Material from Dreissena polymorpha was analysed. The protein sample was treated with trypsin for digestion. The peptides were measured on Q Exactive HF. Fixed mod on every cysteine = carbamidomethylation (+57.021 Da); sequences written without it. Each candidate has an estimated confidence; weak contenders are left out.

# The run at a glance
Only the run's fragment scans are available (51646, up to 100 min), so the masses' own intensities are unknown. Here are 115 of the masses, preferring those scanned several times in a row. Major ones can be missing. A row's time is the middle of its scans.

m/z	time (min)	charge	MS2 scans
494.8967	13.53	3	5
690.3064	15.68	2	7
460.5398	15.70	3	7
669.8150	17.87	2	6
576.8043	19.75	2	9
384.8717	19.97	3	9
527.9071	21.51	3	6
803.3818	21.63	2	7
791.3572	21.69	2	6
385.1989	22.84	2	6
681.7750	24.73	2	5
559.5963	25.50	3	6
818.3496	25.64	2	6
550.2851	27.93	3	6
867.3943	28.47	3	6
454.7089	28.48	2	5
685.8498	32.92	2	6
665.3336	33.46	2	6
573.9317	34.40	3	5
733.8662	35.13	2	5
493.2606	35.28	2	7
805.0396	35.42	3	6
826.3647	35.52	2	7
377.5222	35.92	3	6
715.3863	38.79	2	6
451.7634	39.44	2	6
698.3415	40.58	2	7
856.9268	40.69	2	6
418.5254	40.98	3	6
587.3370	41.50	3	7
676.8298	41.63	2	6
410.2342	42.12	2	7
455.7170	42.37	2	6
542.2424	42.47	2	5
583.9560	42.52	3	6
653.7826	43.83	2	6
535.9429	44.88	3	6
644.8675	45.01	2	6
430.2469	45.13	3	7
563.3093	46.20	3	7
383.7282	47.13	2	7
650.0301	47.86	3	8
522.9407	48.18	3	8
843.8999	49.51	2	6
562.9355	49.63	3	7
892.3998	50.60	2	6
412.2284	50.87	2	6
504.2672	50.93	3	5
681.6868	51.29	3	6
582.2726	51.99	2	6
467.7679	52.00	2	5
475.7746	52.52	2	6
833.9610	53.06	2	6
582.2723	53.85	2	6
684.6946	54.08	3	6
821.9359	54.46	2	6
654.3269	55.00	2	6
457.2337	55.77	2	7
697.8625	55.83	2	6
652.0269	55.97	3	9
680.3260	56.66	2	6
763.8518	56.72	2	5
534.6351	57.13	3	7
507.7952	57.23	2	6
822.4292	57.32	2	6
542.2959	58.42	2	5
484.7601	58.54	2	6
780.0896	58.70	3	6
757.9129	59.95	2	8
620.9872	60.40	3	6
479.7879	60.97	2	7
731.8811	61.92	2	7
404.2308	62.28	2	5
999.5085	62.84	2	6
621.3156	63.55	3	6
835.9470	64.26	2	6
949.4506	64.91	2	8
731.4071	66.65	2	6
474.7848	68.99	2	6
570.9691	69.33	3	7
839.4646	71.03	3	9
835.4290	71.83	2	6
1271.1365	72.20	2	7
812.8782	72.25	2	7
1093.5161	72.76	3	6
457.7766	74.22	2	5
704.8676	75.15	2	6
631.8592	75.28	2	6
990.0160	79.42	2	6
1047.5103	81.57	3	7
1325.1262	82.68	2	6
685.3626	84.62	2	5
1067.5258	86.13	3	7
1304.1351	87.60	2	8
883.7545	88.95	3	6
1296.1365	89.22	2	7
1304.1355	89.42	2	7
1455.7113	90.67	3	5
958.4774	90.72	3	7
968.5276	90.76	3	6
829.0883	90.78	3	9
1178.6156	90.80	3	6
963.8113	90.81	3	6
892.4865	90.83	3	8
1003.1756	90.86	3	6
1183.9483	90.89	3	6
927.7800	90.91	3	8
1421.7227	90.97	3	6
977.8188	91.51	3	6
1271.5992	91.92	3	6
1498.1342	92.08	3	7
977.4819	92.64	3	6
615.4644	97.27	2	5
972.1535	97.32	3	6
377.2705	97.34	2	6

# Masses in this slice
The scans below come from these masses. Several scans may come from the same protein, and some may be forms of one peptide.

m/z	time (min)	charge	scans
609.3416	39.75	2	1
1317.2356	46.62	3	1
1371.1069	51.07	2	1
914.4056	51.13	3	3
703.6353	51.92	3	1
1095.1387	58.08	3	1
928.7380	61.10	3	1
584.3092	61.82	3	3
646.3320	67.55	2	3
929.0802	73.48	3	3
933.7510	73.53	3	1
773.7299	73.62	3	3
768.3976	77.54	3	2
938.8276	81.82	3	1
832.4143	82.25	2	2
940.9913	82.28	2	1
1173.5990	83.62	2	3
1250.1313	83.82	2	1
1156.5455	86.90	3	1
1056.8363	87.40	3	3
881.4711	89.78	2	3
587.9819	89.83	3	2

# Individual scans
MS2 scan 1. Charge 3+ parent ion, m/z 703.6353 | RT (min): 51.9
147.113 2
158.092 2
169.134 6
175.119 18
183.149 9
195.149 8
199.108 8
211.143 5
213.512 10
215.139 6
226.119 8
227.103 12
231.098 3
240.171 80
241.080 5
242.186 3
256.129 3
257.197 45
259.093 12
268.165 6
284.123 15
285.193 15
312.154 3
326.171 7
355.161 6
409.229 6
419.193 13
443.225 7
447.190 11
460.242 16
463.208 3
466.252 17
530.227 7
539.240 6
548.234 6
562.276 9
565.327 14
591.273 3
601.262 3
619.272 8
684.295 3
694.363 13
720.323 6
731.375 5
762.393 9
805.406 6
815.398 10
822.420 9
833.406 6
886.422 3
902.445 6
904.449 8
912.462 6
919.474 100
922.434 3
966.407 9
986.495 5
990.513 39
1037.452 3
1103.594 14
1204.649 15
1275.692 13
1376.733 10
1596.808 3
Labelled peaks:
175.119	y1
463.208	y3
562.276	y4
762.393	y6
1037.452	y8
259.093	b2
158.092	y1-NH3
241.080	b2-H2O
231.098	a2
Top candidate: EEIPVDNAGM[+15.9949]DCSIVQCR (prob. 0.80)
Source protein: Uncharacterized protein (DPMN_108189, A0A9D4QKP6), if the peptide is right

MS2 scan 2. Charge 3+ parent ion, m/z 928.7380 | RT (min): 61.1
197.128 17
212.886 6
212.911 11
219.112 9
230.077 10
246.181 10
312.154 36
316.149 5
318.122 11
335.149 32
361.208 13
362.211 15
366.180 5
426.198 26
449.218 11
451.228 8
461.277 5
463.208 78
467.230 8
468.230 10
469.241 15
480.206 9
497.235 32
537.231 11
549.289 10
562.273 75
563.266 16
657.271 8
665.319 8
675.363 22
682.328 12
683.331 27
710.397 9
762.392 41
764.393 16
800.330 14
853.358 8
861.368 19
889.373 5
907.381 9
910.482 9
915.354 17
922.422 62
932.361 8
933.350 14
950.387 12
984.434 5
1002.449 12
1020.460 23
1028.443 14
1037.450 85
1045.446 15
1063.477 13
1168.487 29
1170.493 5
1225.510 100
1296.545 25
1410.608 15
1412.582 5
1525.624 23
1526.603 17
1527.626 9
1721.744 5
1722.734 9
Labelled peaks:
335.149	y2
463.208	y3
562.273	y4
675.363	y5
762.392	y6
922.422	y7
1037.450	y8
1168.487	y9
1225.510	y10
1296.545	y11
1410.608	y12
1525.624	y13
1721.744	y15
861.368	y15(2+)
950.387	b8
1063.477	b9
318.122	y2-NH3
933.350	b8-NH3
197.128	internal PV
230.077	internal DN
312.154	internal PVD
426.198	internal PVDN
497.235	internal PVDNA
1722.734	y15 13C
Top candidate: TTCGTK[+43.0058]EEIPVDNAGMDCSIVQCR (prob. 0.90)
Source protein: Uncharacterized protein (DPMN_108189, A0A9D4QKP6)

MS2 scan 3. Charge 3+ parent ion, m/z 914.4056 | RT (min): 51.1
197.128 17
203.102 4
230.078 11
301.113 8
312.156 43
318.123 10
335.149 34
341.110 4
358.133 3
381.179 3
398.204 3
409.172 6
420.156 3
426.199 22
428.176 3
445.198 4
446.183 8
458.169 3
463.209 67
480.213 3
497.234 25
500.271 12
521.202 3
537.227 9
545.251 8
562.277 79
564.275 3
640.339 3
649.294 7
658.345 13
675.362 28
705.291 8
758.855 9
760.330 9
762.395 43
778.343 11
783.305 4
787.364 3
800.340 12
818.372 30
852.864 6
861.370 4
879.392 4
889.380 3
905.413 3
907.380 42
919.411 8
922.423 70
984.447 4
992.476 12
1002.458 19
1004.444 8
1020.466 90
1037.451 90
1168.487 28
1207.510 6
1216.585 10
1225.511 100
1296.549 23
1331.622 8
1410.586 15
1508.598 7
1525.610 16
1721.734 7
Against scan 2, the neutral mass is about 43.00 Da lighter. The peaks in common include that scan's y8, y9, y10, y11, y12, y13, y15 and y15(2+). Shifted by that mass: that scan's b8 to 907.380, b9 to 1020.466.
Labelled peaks:
335.149	y2
463.209	y3
562.277	y4
675.362	y5
762.395	y6
922.423	y7
1037.451	y8
1168.487	y9
1225.511	y10
1296.549	y11
1410.586	y12
1525.610	y13
1721.734	y15
861.370	y15(2+)
203.102	b2
420.156	b4
521.202	b5
649.294	b6
778.343	b7
907.380	b8
1020.466	b9
1216.585	b11
1331.622	b12
758.855	b14(2+)
787.364	b15(2+)
318.123	y2-NH3
445.198	y3-H2O
446.183	y3-NH3
545.251	y4-NH3
658.345	y5-NH3
1207.510	y10-H2O
1508.598	y13-NH3
852.864	y15-NH3(2+)
760.330	b7-H2O
889.380	b8-H2O
1002.458	b9-H2O
879.392	a8
992.476	a9
197.128	internal PV
230.078	internal DN
301.113	internal DNA
312.156	internal PVD
358.133	internal DNAG
426.199	internal PVDN
497.234	internal PVDNA
500.271	internal KEEI
Top candidate: TTCGTKEEIPVDNAGMDCSIVQCR (prob. 0.99)
Source protein: Uncharacterized protein (DPMN_108189, A0A9D4QKP6)

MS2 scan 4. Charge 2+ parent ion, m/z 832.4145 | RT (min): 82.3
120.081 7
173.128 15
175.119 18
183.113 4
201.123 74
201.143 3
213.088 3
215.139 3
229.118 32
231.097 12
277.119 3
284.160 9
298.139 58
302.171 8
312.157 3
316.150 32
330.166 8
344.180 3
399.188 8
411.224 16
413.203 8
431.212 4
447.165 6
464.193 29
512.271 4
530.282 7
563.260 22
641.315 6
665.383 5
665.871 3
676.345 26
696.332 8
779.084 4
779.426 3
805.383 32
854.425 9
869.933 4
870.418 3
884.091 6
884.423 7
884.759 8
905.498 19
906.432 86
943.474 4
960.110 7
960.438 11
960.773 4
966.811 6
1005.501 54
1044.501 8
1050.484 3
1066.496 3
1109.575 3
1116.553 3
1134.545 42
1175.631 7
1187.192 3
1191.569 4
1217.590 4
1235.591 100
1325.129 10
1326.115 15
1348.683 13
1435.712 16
Labelled peaks:
175.119	y1
464.193	y3
563.260	y4
676.345	y5
805.383	y6
906.432	y7
1005.501	y8
1134.545	y9
1235.591	y10
1348.683	y11
1435.712	y12
229.118	b2
316.150	b3
530.282	b5
447.165	y3-NH3
1217.590	y10-H2O
298.139	b3-H2O
411.224	b4-H2O
512.271	b5-H2O
641.315	b6-H2O
201.123	a2
213.088	internal TE-H2O
215.139	internal IT
231.097	internal TE
284.160	internal SIT-H2O
302.171	internal SIT
312.157	internal TEV-H2O
330.166	internal TEV
344.180	internal ITE
431.212	internal SITE
Top candidate: DISITEVTELVCER (prob. 0.99)
Source protein: Uncharacterized protein (DPMN_108189, A0A9D4QKP6)

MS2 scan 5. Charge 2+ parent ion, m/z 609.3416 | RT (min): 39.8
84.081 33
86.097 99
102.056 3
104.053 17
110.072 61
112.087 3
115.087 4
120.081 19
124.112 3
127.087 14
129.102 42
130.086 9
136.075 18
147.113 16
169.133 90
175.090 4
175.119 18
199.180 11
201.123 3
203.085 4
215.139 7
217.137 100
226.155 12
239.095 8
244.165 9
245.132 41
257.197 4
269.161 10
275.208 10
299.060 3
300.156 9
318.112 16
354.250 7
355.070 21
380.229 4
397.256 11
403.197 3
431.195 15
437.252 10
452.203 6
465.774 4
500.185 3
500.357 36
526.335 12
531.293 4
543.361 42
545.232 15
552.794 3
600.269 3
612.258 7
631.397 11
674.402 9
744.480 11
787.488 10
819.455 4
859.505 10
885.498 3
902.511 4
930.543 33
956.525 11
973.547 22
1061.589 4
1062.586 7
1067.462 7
Labelled peaks:
147.113	y1
275.208	y2
543.361	y4
674.402	y5
787.488	y6
902.511	y7
973.547	y8
552.794	y9(2+)
245.132	b2
431.195	b4
129.102	y1-H2O
130.086	y1-NH3
257.197	y2-H2O
526.335	y4-NH3
956.525	y8-NH3
217.137	a2
175.090	internal MA-CO
203.085	internal MA
269.161	internal PK[+43.0058]
300.156	internal ADL
318.112	internal MAD
397.256	internal PK[+43.0058]K
84.081	K-NH3 immonium
86.097	L/I immonium
104.053	M immonium
Top candidate: IMADLMPK[+43.0058]KK (prob. 0.85)
Source protein: Uncharacterized protein (DPMN_108189, A0A9D4QKP6)

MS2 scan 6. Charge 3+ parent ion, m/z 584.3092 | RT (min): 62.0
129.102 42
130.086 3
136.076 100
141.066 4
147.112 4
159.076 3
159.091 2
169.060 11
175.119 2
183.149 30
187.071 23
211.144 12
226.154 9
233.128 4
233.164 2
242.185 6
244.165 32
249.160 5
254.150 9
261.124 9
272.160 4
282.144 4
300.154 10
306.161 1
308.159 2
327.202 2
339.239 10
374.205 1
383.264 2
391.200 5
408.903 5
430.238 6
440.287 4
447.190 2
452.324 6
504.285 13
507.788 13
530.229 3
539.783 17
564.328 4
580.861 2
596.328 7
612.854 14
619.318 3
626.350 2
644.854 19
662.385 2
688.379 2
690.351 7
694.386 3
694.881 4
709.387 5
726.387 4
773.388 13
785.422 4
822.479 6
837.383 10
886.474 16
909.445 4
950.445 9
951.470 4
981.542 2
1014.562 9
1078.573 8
Labelled peaks:
147.112	y1
244.165	y2
391.200	y3
504.285	y4
619.318	y5
690.351	y6
837.383	y7
1078.573	y9
539.783	y9(2+)
596.328	y10(2+)
644.854	y11(2+)
726.387	y12(2+)
187.071	b2
300.154	b3
129.102	y1-H2O
130.086	y1-NH3
226.154	y2-H2O
327.202	y3-CH4SO
440.287	y4-CH4SO
626.350	y6-CH4SO
773.388	y7-CH4SO
886.474	y8-CH4SO
1014.562	y9-CH4SO
507.788	y9-CH4SO(2+)
564.328	y10-CH4SO(2+)
612.854	y11-CH4SO(2+)
694.386	y12-CH4SO(2+)
169.060	b2-H2O
282.144	b3-H2O
159.076	a2
272.160	a3
183.149	internal PI-CO
211.144	internal PI
233.128	internal YP-CO
242.185	internal IK
261.124	internal YP
339.239	internal PIK
374.205	internal IYP
447.190	internal IM[+15.9949]AD
452.324	internal PIKI
136.076	Y immonium
694.881	y12-CH4SO(2+) 13C
Top candidate: EGIYPIKIM[+15.9949]ADLM[+15.9949]PK (prob. 0.99)
Source protein: Uncharacterized protein (DPMN_108189, A0A9D4QKP6)

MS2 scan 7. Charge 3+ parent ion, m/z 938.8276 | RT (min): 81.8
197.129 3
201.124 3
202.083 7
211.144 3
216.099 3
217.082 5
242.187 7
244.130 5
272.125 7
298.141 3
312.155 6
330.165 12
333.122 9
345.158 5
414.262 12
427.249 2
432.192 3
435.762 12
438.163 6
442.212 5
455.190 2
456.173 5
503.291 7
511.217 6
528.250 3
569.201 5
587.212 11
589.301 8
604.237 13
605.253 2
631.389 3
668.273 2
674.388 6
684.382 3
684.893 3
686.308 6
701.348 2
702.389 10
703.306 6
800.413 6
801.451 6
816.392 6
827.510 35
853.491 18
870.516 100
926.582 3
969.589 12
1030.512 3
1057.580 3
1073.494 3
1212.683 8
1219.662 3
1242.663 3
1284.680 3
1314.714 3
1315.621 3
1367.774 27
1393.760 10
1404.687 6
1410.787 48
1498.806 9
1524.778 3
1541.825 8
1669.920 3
Labelled peaks:
503.291	y4
674.388	y5
870.516	y7
435.762	y7(2+)
969.589	y8
1212.683	y10
1410.787	y12
1541.825	y13
1669.920	y14
272.125	b3
604.237	b6
703.306	b7
816.392	b8
1404.687	b13
853.491	y7-NH3
427.249	y7-NH3(2+)
1393.760	y12-NH3
1219.662	y21-H2O(2+)
455.190	b5-H2O
456.173	b5-NH3
587.212	b6-NH3
244.130	a3
197.129	internal VP
201.124	internal IS
202.083	internal SN
216.099	internal QS
217.082	internal SE
242.187	internal IK
312.155	internal ISE-H2O
330.165	internal ISE
333.122	internal SNM
345.158	internal NMV
432.192	internal VSNM
Top candidate: DGVSNMVISEIKMPTGWVPVK[+43.0058]QSLR (prob. 0.85)
Source protein: Uncharacterized protein (DPMN_108189, A0A9D4QKP6)

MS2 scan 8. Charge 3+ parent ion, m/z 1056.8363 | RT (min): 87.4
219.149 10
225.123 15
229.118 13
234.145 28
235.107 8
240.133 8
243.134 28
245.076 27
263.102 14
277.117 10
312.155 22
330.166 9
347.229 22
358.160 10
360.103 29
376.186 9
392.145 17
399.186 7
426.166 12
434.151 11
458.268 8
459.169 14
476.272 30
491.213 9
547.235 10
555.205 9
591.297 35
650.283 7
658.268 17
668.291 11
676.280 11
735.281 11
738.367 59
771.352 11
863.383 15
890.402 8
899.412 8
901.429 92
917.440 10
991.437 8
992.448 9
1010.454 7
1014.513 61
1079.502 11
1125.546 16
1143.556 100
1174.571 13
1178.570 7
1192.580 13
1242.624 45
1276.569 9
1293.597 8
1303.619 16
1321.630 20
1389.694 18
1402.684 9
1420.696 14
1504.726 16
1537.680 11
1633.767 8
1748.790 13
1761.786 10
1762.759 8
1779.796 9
Labelled peaks:
234.145	y2
347.229	y3
476.272	y4
591.297	y5
738.367	y6
901.429	y7
1014.513	y8
1143.556	y9
1242.624	y10
1389.694	y11
1504.726	y12
1633.767	y13
1748.790	y14
243.134	b2
330.166	b3
676.280	b7
1192.580	b11
1321.630	b12
1420.696	b13
1779.796	b16
890.402	b16(2+)
1125.546	y9-H2O
225.123	b2-H2O
312.155	b3-H2O
399.186	b4-H2O
658.268	b7-H2O
771.352	b8-H2O
899.412	b9-H2O
1174.571	b11-H2O
1303.619	b12-H2O
1402.684	b13-H2O
1761.786	b16-H2O
1762.759	b16-NH3
229.118	internal DI
235.107	internal DF-CO
245.076	internal DE
263.102	internal DF
277.117	internal FE
358.160	internal DEL
360.103	internal DED
376.186	internal FEV
392.145	internal EDF
426.166	internal YFD
459.169	internal VDED
491.213	internal FEVD
555.205	internal YFDE
Top candidate: ELSSSGDIQKFEVDEDFVELYFDELSK (prob. 0.99)
Source protein: Uncharacterized protein (DPMN_108189, A0A9D4QKP6)

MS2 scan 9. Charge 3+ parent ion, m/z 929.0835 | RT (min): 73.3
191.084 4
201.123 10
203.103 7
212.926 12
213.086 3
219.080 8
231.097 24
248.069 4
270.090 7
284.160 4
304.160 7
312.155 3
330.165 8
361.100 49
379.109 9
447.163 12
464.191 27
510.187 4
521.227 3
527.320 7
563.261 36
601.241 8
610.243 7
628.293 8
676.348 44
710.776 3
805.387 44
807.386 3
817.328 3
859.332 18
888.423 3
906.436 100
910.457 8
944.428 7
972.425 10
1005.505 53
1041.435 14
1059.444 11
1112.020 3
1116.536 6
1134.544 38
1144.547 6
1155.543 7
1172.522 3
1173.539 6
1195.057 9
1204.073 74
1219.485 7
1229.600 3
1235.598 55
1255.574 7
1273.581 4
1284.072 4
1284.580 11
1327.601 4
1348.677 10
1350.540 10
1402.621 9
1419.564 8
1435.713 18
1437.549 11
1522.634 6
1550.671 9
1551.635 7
Compared with scan 4, the neutral mass is about 1121.41 Da heavier. Recurring here: that scan's y5, y6, y7, y8, y9, y10, y11 and y12. Shifted by that mass: scan 4's b2 to 1350.540 (b11 here), b3 to 1437.549 (b12 here).
Labelled peaks:
304.160	y2
464.191	y3
563.261	y4
676.348	y5
805.387	y6
906.436	y7
1005.505	y8
1134.544	y9
1235.598	y10
1348.677	y11
1435.713	y12
910.457	y15(2+)
1112.020	y18(2+)
1155.543	y19(2+)
1204.073	y20(2+)
1284.072	y21(2+)
1327.601	y22(2+)
219.080	b2
379.109	b3
1350.540	b11
1437.549	b12
447.163	y3-NH3
330.165	y5-NH3(2+)
888.423	y7-H2O
1116.536	y9-H2O
1195.057	y20-H2O(2+)
361.100	b3-H2O
1419.564	b12-H2O
710.776	b12-NH3(2+)
817.328	b14-H2O(2+)
191.084	a2
201.123	internal IS
203.103	internal TE-CO
213.086	internal TE-H2O
231.097	internal TE
248.069	internal SC
Top candidate: MSCPSCQDRDISITEVTELVCER (prob. 0.99)
Source protein: Uncharacterized protein (DPMN_108189, A0A9D4QKP6)

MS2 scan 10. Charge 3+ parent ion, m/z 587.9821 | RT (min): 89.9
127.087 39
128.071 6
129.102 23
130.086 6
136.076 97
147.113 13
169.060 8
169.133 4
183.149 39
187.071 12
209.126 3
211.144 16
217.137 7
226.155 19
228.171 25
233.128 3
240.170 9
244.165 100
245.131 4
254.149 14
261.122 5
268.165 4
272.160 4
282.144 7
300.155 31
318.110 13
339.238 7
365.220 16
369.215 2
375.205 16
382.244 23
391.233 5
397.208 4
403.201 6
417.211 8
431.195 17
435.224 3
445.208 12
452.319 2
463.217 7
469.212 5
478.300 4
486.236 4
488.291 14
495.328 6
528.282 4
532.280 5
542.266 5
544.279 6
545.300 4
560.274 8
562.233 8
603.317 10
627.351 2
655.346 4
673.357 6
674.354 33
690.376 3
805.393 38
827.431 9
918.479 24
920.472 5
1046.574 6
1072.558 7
Relative to scan 6, the neutral mass is about 11.02 Da heavier. The peaks in common include scan 6's b2, b3, y1 and y2.
Labelled peaks:
147.113	y1
244.165	y2
375.205	y3
488.291	y4
603.317	y5
674.354	y6
805.393	y7
403.201	y7(2+)
918.479	y8
187.071	b2
300.155	b3
463.217	b4
560.274	b5
673.357	b6
129.102	y1-H2O
130.086	y1-NH3
226.155	y2-H2O
1072.558	y9-NH3
169.060	b2-H2O
282.144	b3-H2O
445.208	b4-H2O
542.266	b5-H2O
655.346	b6-H2O
827.431	b7-NH3
272.160	a3
435.224	a4
532.280	a5
183.149	internal PI-CO
211.144	internal PI
217.137	internal IM-CO
233.128	internal YP-CO
245.131	internal IM
261.122	internal YP
318.110	internal MAD
382.244	internal PIK[+43.0058]
431.195	internal IMAD
495.328	internal PIK[+43.0058]I
136.076	Y immonium
Top candidate: EGIYPIK[+43.0058]IMADLMPK (prob. 0.90)
Source protein: Uncharacterized protein (DPMN_108189, A0A9D4QKP6)

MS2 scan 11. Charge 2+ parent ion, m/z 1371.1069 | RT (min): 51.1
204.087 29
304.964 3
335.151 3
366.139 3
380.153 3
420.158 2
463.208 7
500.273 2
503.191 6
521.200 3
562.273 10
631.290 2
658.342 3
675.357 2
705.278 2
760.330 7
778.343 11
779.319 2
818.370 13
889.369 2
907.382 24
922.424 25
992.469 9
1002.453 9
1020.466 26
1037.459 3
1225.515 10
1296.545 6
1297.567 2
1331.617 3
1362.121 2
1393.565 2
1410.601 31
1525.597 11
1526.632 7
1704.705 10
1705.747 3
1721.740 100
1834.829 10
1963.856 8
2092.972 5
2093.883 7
The same neutral mass as scan 3, in a different charge state and at about the same time. Recurring here: that scan's y5, y7, y8, y10, y11, y12, y13 and y15.
Labelled peaks:
335.151	y2
463.208	y3
562.273	y4
675.357	y5
922.424	y7
1037.459	y8
1225.515	y10
1296.545	y11
1410.601	y12
1525.597	y13
1721.740	y15
1834.829	y16
1963.856	y17
420.158	b4
521.200	b5
778.343	b7
907.382	b8
1020.466	b9
1331.617	b12
658.342	y5-NH3
1393.565	y12-NH3
1704.705	y15-NH3
503.191	b5-H2O
631.290	b6-H2O
760.330	b7-H2O
889.369	b8-H2O
1002.453	b9-H2O
992.469	a9
1362.121	parent-H2O(2+)
500.273	internal KEEI
Top candidate: TTCGTKEEIPVDNAGMDCSIVQCR (prob. 0.99)
Source protein: Uncharacterized protein (DPMN_108189, A0A9D4QKP6)

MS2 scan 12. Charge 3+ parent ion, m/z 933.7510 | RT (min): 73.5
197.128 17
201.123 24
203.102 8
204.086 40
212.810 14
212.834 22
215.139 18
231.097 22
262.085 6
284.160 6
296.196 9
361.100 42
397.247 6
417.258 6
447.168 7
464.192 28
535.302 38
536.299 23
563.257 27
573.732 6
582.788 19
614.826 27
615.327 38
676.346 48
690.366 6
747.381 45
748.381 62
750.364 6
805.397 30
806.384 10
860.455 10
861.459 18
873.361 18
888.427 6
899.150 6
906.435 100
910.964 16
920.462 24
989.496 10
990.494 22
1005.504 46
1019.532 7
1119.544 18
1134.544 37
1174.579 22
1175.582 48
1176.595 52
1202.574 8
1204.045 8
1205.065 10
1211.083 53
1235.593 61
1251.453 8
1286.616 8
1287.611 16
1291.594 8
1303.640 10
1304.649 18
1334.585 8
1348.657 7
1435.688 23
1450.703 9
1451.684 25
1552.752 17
Labelled peaks: none
Top candidate: unassigned

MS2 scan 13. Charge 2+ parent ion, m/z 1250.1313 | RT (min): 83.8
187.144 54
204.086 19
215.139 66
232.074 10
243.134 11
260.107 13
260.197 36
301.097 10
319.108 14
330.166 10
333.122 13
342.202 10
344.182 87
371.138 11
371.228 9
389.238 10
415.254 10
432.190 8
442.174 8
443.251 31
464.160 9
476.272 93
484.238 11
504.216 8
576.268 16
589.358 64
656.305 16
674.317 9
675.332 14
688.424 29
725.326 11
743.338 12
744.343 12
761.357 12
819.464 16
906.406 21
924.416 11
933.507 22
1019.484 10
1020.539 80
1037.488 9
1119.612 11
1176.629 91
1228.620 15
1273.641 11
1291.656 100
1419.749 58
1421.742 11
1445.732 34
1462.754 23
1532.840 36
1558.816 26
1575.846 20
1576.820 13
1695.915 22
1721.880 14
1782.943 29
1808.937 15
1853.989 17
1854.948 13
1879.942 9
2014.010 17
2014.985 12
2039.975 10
Labelled peaks:
260.197	y2
389.238	y3
476.272	y4
589.358	y5
688.424	y6
819.464	y7
933.507	y8
1020.539	y9
1119.612	y10
1176.629	y11
1291.656	y12
1462.754	y13
1575.846	y14
215.139	b2
344.182	b3
443.251	b4
674.317	b6
761.357	b7
924.416	b8
1037.488	b9
371.228	y3-H2O
1273.641	y12-H2O
1445.732	y13-NH3
1558.816	y14-NH3
1721.880	y15-NH3
1879.942	y17-NH3
2039.975	y18-NH3
656.305	b6-H2O
743.338	b7-H2O
1019.484	b9-H2O
187.144	a2
415.254	a4
232.074	internal CA
243.134	internal LE
260.107	internal VC
301.097	internal CAS-H2O
319.108	internal CAS
330.166	internal ISE
333.122	internal SNM
342.202	internal LEV
432.190	internal VSNM
Top candidate: TLEVCASYLK[+43.0058]DGVSNMVISEIK (prob. 0.90)
Source protein: Uncharacterized protein (DPMN_108189, A0A9D4QKP6)

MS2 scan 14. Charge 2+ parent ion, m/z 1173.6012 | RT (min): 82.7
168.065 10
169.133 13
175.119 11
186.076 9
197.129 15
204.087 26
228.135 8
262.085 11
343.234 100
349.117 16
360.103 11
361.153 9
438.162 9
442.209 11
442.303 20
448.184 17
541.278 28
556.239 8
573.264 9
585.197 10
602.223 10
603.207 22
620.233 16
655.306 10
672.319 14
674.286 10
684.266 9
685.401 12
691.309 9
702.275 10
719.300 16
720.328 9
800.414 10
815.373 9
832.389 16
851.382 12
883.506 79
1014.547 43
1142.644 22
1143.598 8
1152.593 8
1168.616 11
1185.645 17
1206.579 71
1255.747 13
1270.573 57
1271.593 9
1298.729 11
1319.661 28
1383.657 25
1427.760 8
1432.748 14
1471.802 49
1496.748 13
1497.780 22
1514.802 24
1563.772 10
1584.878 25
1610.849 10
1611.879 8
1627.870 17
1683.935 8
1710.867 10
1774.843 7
Labelled peaks:
343.234	y3
442.303	y4
685.401	y6
883.506	y8
1014.547	y9
1185.645	y10
1298.729	y11
1427.760	y12
1514.802	y13
1627.870	y14
620.233	b6
719.300	b7
832.389	b8
1168.616	y10-NH3
1497.780	y13-NH3
1610.849	y14-NH3
556.239	b6-CH4SO
602.223	b6-H2O
603.207	b6-NH3
655.306	b7-CH4SO
702.275	b7-NH3
1496.748	b14-CH4SO
851.382	b16-NH3(2+)
691.309	a7
169.133	internal VP-CO
197.129	internal VP
262.085	internal NM[+15.9949]
349.117	internal SNM[+15.9949]
361.153	internal NM[+15.9949]V
442.209	internal PTGW
448.184	internal VSNM[+15.9949]
541.278	internal PTGWV
Top candidate: DGVSNM[+15.9949]VISEIK[+43.0058]MPTGWVPVK (prob. 0.90)
Source protein: Uncharacterized protein (DPMN_108189, A0A9D4QKP6)

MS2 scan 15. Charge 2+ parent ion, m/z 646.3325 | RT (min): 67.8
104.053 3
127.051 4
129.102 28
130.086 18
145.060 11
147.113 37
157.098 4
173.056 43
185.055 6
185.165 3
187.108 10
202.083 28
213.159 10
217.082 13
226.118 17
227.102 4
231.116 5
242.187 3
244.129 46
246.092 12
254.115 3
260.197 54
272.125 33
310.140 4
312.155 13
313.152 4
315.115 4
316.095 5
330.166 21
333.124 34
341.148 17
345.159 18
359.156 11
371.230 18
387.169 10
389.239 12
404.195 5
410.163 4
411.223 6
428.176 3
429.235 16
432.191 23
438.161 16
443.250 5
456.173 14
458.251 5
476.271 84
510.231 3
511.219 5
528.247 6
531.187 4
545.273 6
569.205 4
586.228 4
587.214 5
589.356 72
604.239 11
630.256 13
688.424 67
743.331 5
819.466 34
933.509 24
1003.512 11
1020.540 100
Against scan 13, the neutral mass is about 1207.60 Da lighter. Shared peaks include scan 13's y2, y3, y4, y5, y6, y7, y8 and y9.
Labelled peaks:
147.113	y1
260.197	y2
389.239	y3
476.271	y4
589.356	y5
688.424	y6
819.466	y7
933.509	y8
1020.540	y9
173.056	b2
272.125	b3
359.156	b4
604.239	b6
129.102	y1-H2O
130.086	y1-NH3
242.187	y2-H2O
371.230	y3-H2O
458.251	y8-H2O(2+)
1003.512	y9-NH3
254.115	b3-H2O
341.148	b4-H2O
456.173	b5-NH3
586.228	b6-H2O
587.214	b6-NH3
145.060	a2
244.129	a3
157.098	internal GV
185.165	internal VI-CO
187.108	internal VS
202.083	internal SN
213.159	internal VI
217.082	internal SE
231.116	internal MV
246.092	internal NM
312.155	internal ISE-H2O
315.115	internal SNM-H2O
330.166	internal ISE
333.124	internal SNM
345.159	internal NMV
429.235	internal VISE
432.191	internal VSNM
443.250	internal ISEI
104.053	M immonium
Top candidate: DGVSNMVISEIK (prob. 0.99)
Source protein: Uncharacterized protein (DPMN_108189, A0A9D4QKP6)

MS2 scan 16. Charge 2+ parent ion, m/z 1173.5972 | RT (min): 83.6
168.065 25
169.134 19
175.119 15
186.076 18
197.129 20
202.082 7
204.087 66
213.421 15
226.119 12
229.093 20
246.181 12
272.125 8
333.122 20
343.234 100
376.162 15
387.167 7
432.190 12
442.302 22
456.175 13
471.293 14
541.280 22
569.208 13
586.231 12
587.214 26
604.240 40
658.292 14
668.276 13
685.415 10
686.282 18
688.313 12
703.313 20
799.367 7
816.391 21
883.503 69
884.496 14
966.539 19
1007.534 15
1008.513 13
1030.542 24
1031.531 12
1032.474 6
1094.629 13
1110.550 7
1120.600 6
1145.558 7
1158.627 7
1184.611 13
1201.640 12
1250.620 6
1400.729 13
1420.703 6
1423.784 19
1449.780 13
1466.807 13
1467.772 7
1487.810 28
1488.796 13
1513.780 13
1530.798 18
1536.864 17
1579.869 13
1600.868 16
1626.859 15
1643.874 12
The same precursor as scan 14. A modification may sit on another residue here, which would move the fragments between the two sites. Recurring here: that scan's y3, y4 and y8.
Labelled peaks:
246.181	y2
343.234	y3
442.302	y4
883.503	y8
1030.542	y9
1201.640	y10
1530.798	y13
1643.874	y14
272.125	b3
604.240	b6
703.313	b7
816.391	b8
1032.474	b10
1145.558	b11
966.539	y9-CH4SO
1184.611	y10-NH3
1466.807	y13-CH4SO
1513.780	y13-NH3
1626.859	y14-NH3
456.175	b5-NH3
586.231	b6-H2O
587.214	b6-NH3
686.282	b7-NH3
799.367	b8-NH3
169.134	internal VP-CO
197.129	internal VP
202.082	internal SN
333.122	internal SNM
432.190	internal VSNM
541.280	internal PTGWV
Top candidate: DGVSNMVISEIK[+43.0058]M[+15.9949]PTGWVPVK (prob. 0.90)
Source protein: Uncharacterized protein (DPMN_108189, A0A9D4QKP6)

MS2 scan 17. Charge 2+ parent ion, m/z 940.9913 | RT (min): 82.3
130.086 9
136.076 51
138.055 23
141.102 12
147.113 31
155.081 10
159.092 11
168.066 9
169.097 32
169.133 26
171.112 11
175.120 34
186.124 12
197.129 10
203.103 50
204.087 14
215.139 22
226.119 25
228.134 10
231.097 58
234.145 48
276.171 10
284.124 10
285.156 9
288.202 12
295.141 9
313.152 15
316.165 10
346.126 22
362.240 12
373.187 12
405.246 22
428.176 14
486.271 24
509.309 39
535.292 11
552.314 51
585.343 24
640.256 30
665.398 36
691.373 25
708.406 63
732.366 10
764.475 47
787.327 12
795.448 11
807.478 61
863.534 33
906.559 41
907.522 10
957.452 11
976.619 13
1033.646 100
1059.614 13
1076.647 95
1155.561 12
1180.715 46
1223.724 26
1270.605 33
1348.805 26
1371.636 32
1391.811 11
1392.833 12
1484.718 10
Labelled peaks: none
Top candidate: no peptide assigned

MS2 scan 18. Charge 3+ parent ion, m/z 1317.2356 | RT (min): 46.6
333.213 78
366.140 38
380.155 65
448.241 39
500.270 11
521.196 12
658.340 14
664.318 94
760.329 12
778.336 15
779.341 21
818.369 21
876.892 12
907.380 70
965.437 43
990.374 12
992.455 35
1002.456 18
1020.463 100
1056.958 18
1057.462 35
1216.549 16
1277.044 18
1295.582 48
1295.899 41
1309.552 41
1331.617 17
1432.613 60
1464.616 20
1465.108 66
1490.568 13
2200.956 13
Labelled peaks:
333.213	y3
448.241	y4
664.318	y6
779.341	y7
965.437	y9
876.892	y15(2+)
1056.958	y18(2+)
1464.616	y26(2+)
521.196	b5
778.336	b7
907.380	b8
1020.463	b9
1331.617	b12
1432.613	y26-CH4SO(2+)
760.329	b7-H2O
1002.456	b9-H2O
500.270	internal KEEI
1057.462	y18(2+) 13C
1465.108	y26(2+) 13C
Top candidate: TTCGTKEEIPVDNAGM[+15.9949]DCSIVQCREDSVDSEDSVK at M+2 (prob. 0.55) or TTCGTKEEIPVDN[+0.9840]AGM[+15.9949]DCSIVQCREDSVDSEDSVK at M+1 (prob. 0.30)
Source protein: Uncharacterized protein (DPMN_108189, A0A9D4QKP6)

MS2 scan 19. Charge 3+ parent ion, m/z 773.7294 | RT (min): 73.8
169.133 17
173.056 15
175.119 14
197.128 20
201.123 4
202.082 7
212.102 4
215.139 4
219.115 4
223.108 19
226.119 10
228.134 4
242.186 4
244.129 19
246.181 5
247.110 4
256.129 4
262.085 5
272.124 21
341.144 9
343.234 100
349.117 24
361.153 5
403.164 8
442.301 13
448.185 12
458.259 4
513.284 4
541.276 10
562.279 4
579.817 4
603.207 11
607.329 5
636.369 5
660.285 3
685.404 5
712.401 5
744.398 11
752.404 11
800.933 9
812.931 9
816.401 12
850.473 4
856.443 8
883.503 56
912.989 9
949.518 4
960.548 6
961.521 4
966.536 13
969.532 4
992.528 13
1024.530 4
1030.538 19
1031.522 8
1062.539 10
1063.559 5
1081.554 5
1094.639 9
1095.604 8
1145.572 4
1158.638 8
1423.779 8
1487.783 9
Compared with scan 16, the neutral mass is about 27.01 Da lighter. Recurring here: that scan's b3, y2, y3, y4, y8 and y9.
Labelled peaks:
246.181	y2
343.234	y3
442.301	y4
685.404	y6
883.503	y8
1030.538	y9
1158.638	y10
579.817	y10(2+)
636.369	y11(2+)
1487.783	y13
744.398	y13(2+)
800.933	y14(2+)
850.473	y15(2+)
1024.530	y18(2+)
173.056	b2
272.124	b3
966.536	y9-CH4SO
1094.639	y10-CH4SO
712.401	y13-CH4SO(2+)
992.528	y18-CH4SO(2+)
341.144	b4-H2O
603.207	b6-NH3
244.129	a3
169.133	internal VP-CO
197.128	internal VP
201.123	internal IS
202.082	internal SN
219.115	internal M[+15.9949]V-CO
242.186	internal IK
247.110	internal M[+15.9949]V
256.129	internal PTG
262.085	internal NM[+15.9949]
349.117	internal SNM[+15.9949]
361.153	internal NM[+15.9949]V
403.164	internal M[+15.9949]PTG
448.185	internal VSNM[+15.9949]
458.259	internal SEIK
541.276	internal PTGWV
Top candidate: DGVSNM[+15.9949]VISEIKM[+15.9949]PTGWVPVK (prob. 0.99)
Source protein: Uncharacterized protein (DPMN_108189, A0A9D4QKP6)

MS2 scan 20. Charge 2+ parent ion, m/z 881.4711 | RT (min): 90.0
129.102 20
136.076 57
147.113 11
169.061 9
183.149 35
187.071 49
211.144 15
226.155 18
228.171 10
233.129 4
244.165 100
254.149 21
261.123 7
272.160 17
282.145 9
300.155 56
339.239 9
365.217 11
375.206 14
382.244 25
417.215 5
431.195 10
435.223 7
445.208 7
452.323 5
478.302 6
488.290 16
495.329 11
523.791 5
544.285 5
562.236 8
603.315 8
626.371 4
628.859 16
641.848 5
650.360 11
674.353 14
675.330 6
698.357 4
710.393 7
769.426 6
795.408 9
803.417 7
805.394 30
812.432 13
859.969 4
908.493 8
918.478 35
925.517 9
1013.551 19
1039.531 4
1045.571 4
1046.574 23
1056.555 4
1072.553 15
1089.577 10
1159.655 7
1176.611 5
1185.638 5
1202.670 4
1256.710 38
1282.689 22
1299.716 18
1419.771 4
Same neutral mass and time as scan 10, whose b3, y2, y3, y4, y5, y6, y7 and y8 are here too. So this is probably the same peptide, although on its own this scan gives no match.
Labelled peaks: none
Top candidate: unidentified

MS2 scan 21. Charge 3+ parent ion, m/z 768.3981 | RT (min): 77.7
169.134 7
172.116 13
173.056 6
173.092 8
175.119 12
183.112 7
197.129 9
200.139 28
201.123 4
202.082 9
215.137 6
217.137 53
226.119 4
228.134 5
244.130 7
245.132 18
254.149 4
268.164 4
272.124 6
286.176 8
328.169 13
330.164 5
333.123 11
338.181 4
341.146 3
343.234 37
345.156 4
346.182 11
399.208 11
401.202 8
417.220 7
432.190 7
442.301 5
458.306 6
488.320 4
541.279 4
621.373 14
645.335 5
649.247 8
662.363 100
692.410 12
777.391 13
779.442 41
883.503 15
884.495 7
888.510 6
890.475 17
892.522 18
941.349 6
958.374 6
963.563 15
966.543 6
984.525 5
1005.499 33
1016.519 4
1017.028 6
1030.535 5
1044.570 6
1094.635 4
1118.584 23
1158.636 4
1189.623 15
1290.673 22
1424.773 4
Against scan 19, the neutral mass is about 15.99 Da lighter. Recurring here: scan 19's b2, b3, y3, y4, y8, y9 and y10. Moved by the same mass, divided by the ion's charge: scan 19's y18(2+) to 1016.519.
Labelled peaks:
343.234	y3
442.301	y4
883.503	y8
1030.535	y9
1158.636	y10
1016.519	y18(2+)
173.056	b2
272.124	b3
966.543	y9-CH4SO
1094.635	y10-CH4SO
341.146	b4-H2O
244.130	a3
1017.028	y18(2+) 13C
Top candidate: DGVSNMVISEIKM[+15.9949]PTGWVPVK (prob. 0.90)
Source protein: Uncharacterized protein (DPMN_108189, A0A9D4QKP6)

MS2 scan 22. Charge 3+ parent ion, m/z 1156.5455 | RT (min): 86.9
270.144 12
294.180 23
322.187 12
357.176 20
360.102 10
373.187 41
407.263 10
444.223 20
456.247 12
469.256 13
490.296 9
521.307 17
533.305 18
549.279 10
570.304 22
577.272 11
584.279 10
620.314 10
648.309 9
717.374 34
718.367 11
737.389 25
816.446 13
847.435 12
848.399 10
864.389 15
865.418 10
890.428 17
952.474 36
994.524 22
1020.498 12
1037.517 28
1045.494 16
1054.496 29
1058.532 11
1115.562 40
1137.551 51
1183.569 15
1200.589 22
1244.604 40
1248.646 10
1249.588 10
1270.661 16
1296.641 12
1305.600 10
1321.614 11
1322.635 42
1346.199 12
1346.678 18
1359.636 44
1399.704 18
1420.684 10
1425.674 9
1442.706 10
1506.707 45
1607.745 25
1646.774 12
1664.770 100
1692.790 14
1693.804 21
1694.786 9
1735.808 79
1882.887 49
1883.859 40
Labelled peaks:
533.305	y4
1037.517	y8
1200.589	y9
1442.706	y11
1045.494	b10
1321.614	b12
1420.684	b13
1664.770	b15
1020.498	y8-NH3
1183.569	y9-NH3
1296.641	y10-NH3
1425.674	y11-NH3
1646.774	b15-H2O
Top candidate: ELSSSGDIQKFEVDEDFVELYFDELSK[+43.0058]QK (prob. 0.20) or ELSSSGDIQKFEVDEDFVELYFDELSKQK[+43.0058] (prob. 0.15)
Source protein: Uncharacterized protein (DPMN_108189, A0A9D4QKP6), if the peptide is right

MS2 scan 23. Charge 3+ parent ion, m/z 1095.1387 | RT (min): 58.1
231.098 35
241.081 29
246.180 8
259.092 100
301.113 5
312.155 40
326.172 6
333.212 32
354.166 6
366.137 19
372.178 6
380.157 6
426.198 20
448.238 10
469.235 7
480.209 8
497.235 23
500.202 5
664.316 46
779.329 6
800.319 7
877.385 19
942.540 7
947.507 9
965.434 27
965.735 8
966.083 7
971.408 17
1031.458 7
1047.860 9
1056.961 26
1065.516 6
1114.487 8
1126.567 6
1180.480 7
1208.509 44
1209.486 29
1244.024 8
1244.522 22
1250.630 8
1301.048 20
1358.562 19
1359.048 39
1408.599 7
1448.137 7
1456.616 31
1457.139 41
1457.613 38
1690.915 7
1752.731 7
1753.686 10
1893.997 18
Labelled peaks:
246.180	y2
333.212	y3
448.238	y4
664.316	y6
779.329	y7
965.434	y9
1056.961	y18(2+)
1114.487	y19(2+)
1208.509	y21(2+)
1244.024	y22(2+)
1301.048	y23(2+)
1358.562	y24(2+)
1456.616	y26(2+)
971.408	y26(3+)
259.092	b2
372.178	b3
469.235	b4
241.081	b2-H2O
354.166	b3-H2O
1244.522	b22-NH3(2+)
231.098	a2
301.113	internal DNA
312.155	internal PVD
426.198	internal PVDN
497.235	internal PVDNA
Top candidate: EEIPVDNAGMDCSIVQCREDSVDSEDSVK (prob. 0.99)
Source protein: Uncharacterized protein (DPMN_108189, A0A9D4QKP6)

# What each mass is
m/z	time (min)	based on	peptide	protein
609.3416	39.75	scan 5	IMADLMPK[+43.0058]KK	Uncharacterized protein (A0A9D4QKP6)
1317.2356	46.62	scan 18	TTCGTKEEIPVDNAGM[+15.9949]DCSIVQCREDSVDSEDSVK at M+2 (uncertain)	Uncharacterized protein (A0A9D4QKP6)
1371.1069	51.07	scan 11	TTCGTKEEIPVDNAGMDCSIVQCR	Uncharacterized protein (A0A9D4QKP6)
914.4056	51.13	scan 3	TTCGTKEEIPVDNAGMDCSIVQCR	Uncharacterized protein (A0A9D4QKP6)
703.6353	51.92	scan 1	EEIPVDNAGM[+15.9949]DCSIVQCR (uncertain)	Uncharacterized protein (A0A9D4QKP6), if the peptide is right
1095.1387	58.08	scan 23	EEIPVDNAGMDCSIVQCREDSVDSEDSVK	Uncharacterized protein (A0A9D4QKP6)
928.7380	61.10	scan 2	TTCGTK[+43.0058]EEIPVDNAGMDCSIVQCR	Uncharacterized protein (A0A9D4QKP6)
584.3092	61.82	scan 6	EGIYPIKIM[+15.9949]ADLM[+15.9949]PK	Uncharacterized protein (A0A9D4QKP6)
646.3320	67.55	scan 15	DGVSNMVISEIK	Uncharacterized protein (A0A9D4QKP6)
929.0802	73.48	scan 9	MSCPSCQDRDISITEVTELVCER	Uncharacterized protein (A0A9D4QKP6)
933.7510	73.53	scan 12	not assigned	-
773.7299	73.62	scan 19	DGVSNM[+15.9949]VISEIKM[+15.9949]PTGWVPVK	Uncharacterized protein (A0A9D4QKP6)
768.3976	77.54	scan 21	DGVSNMVISEIKM[+15.9949]PTGWVPVK	Uncharacterized protein (A0A9D4QKP6)
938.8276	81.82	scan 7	DGVSNMVISEIKMPTGWVPVK[+43.0058]QSLR	Uncharacterized protein (A0A9D4QKP6)
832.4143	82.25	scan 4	DISITEVTELVCER	Uncharacterized protein (A0A9D4QKP6)
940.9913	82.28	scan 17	not assigned	-
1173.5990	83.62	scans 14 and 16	DGVSNMVISEIK[+43.0058]M[+15.9949]PTGWVPVK	Uncharacterized protein (A0A9D4QKP6)
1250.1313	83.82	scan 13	TLEVCASYLK[+43.0058]DGVSNMVISEIK	Uncharacterized protein (A0A9D4QKP6)
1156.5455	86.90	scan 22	ELSSSGDIQKFEVDEDFVELYFDELSK[+43.0058]QK (only a guess)	Uncharacterized protein (A0A9D4QKP6), if the peptide is right
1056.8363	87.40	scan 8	ELSSSGDIQKFEVDEDFVELYFDELSK	Uncharacterized protein (A0A9D4QKP6)
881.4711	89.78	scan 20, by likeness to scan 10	EGIYPIK[+43.0058]IMADLMPK	Uncharacterized protein (A0A9D4QKP6)
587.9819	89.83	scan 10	EGIYPIK[+43.0058]IMADLMPK	Uncharacterized protein (A0A9D4QKP6)

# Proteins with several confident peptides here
- Scans 2, 3, 4, 5, 6, 7, 8, 9, 10, 11, 13, 14, 15, 16, 18, 19, 21 and 23: 12 peptides of Uncharacterized protein (DPMN_108189, A0A9D4QKP6). These scans cover residues 723-784, 826-883 and 896-912 of its 1010 residues. Scans 1 and 22 may belong here too.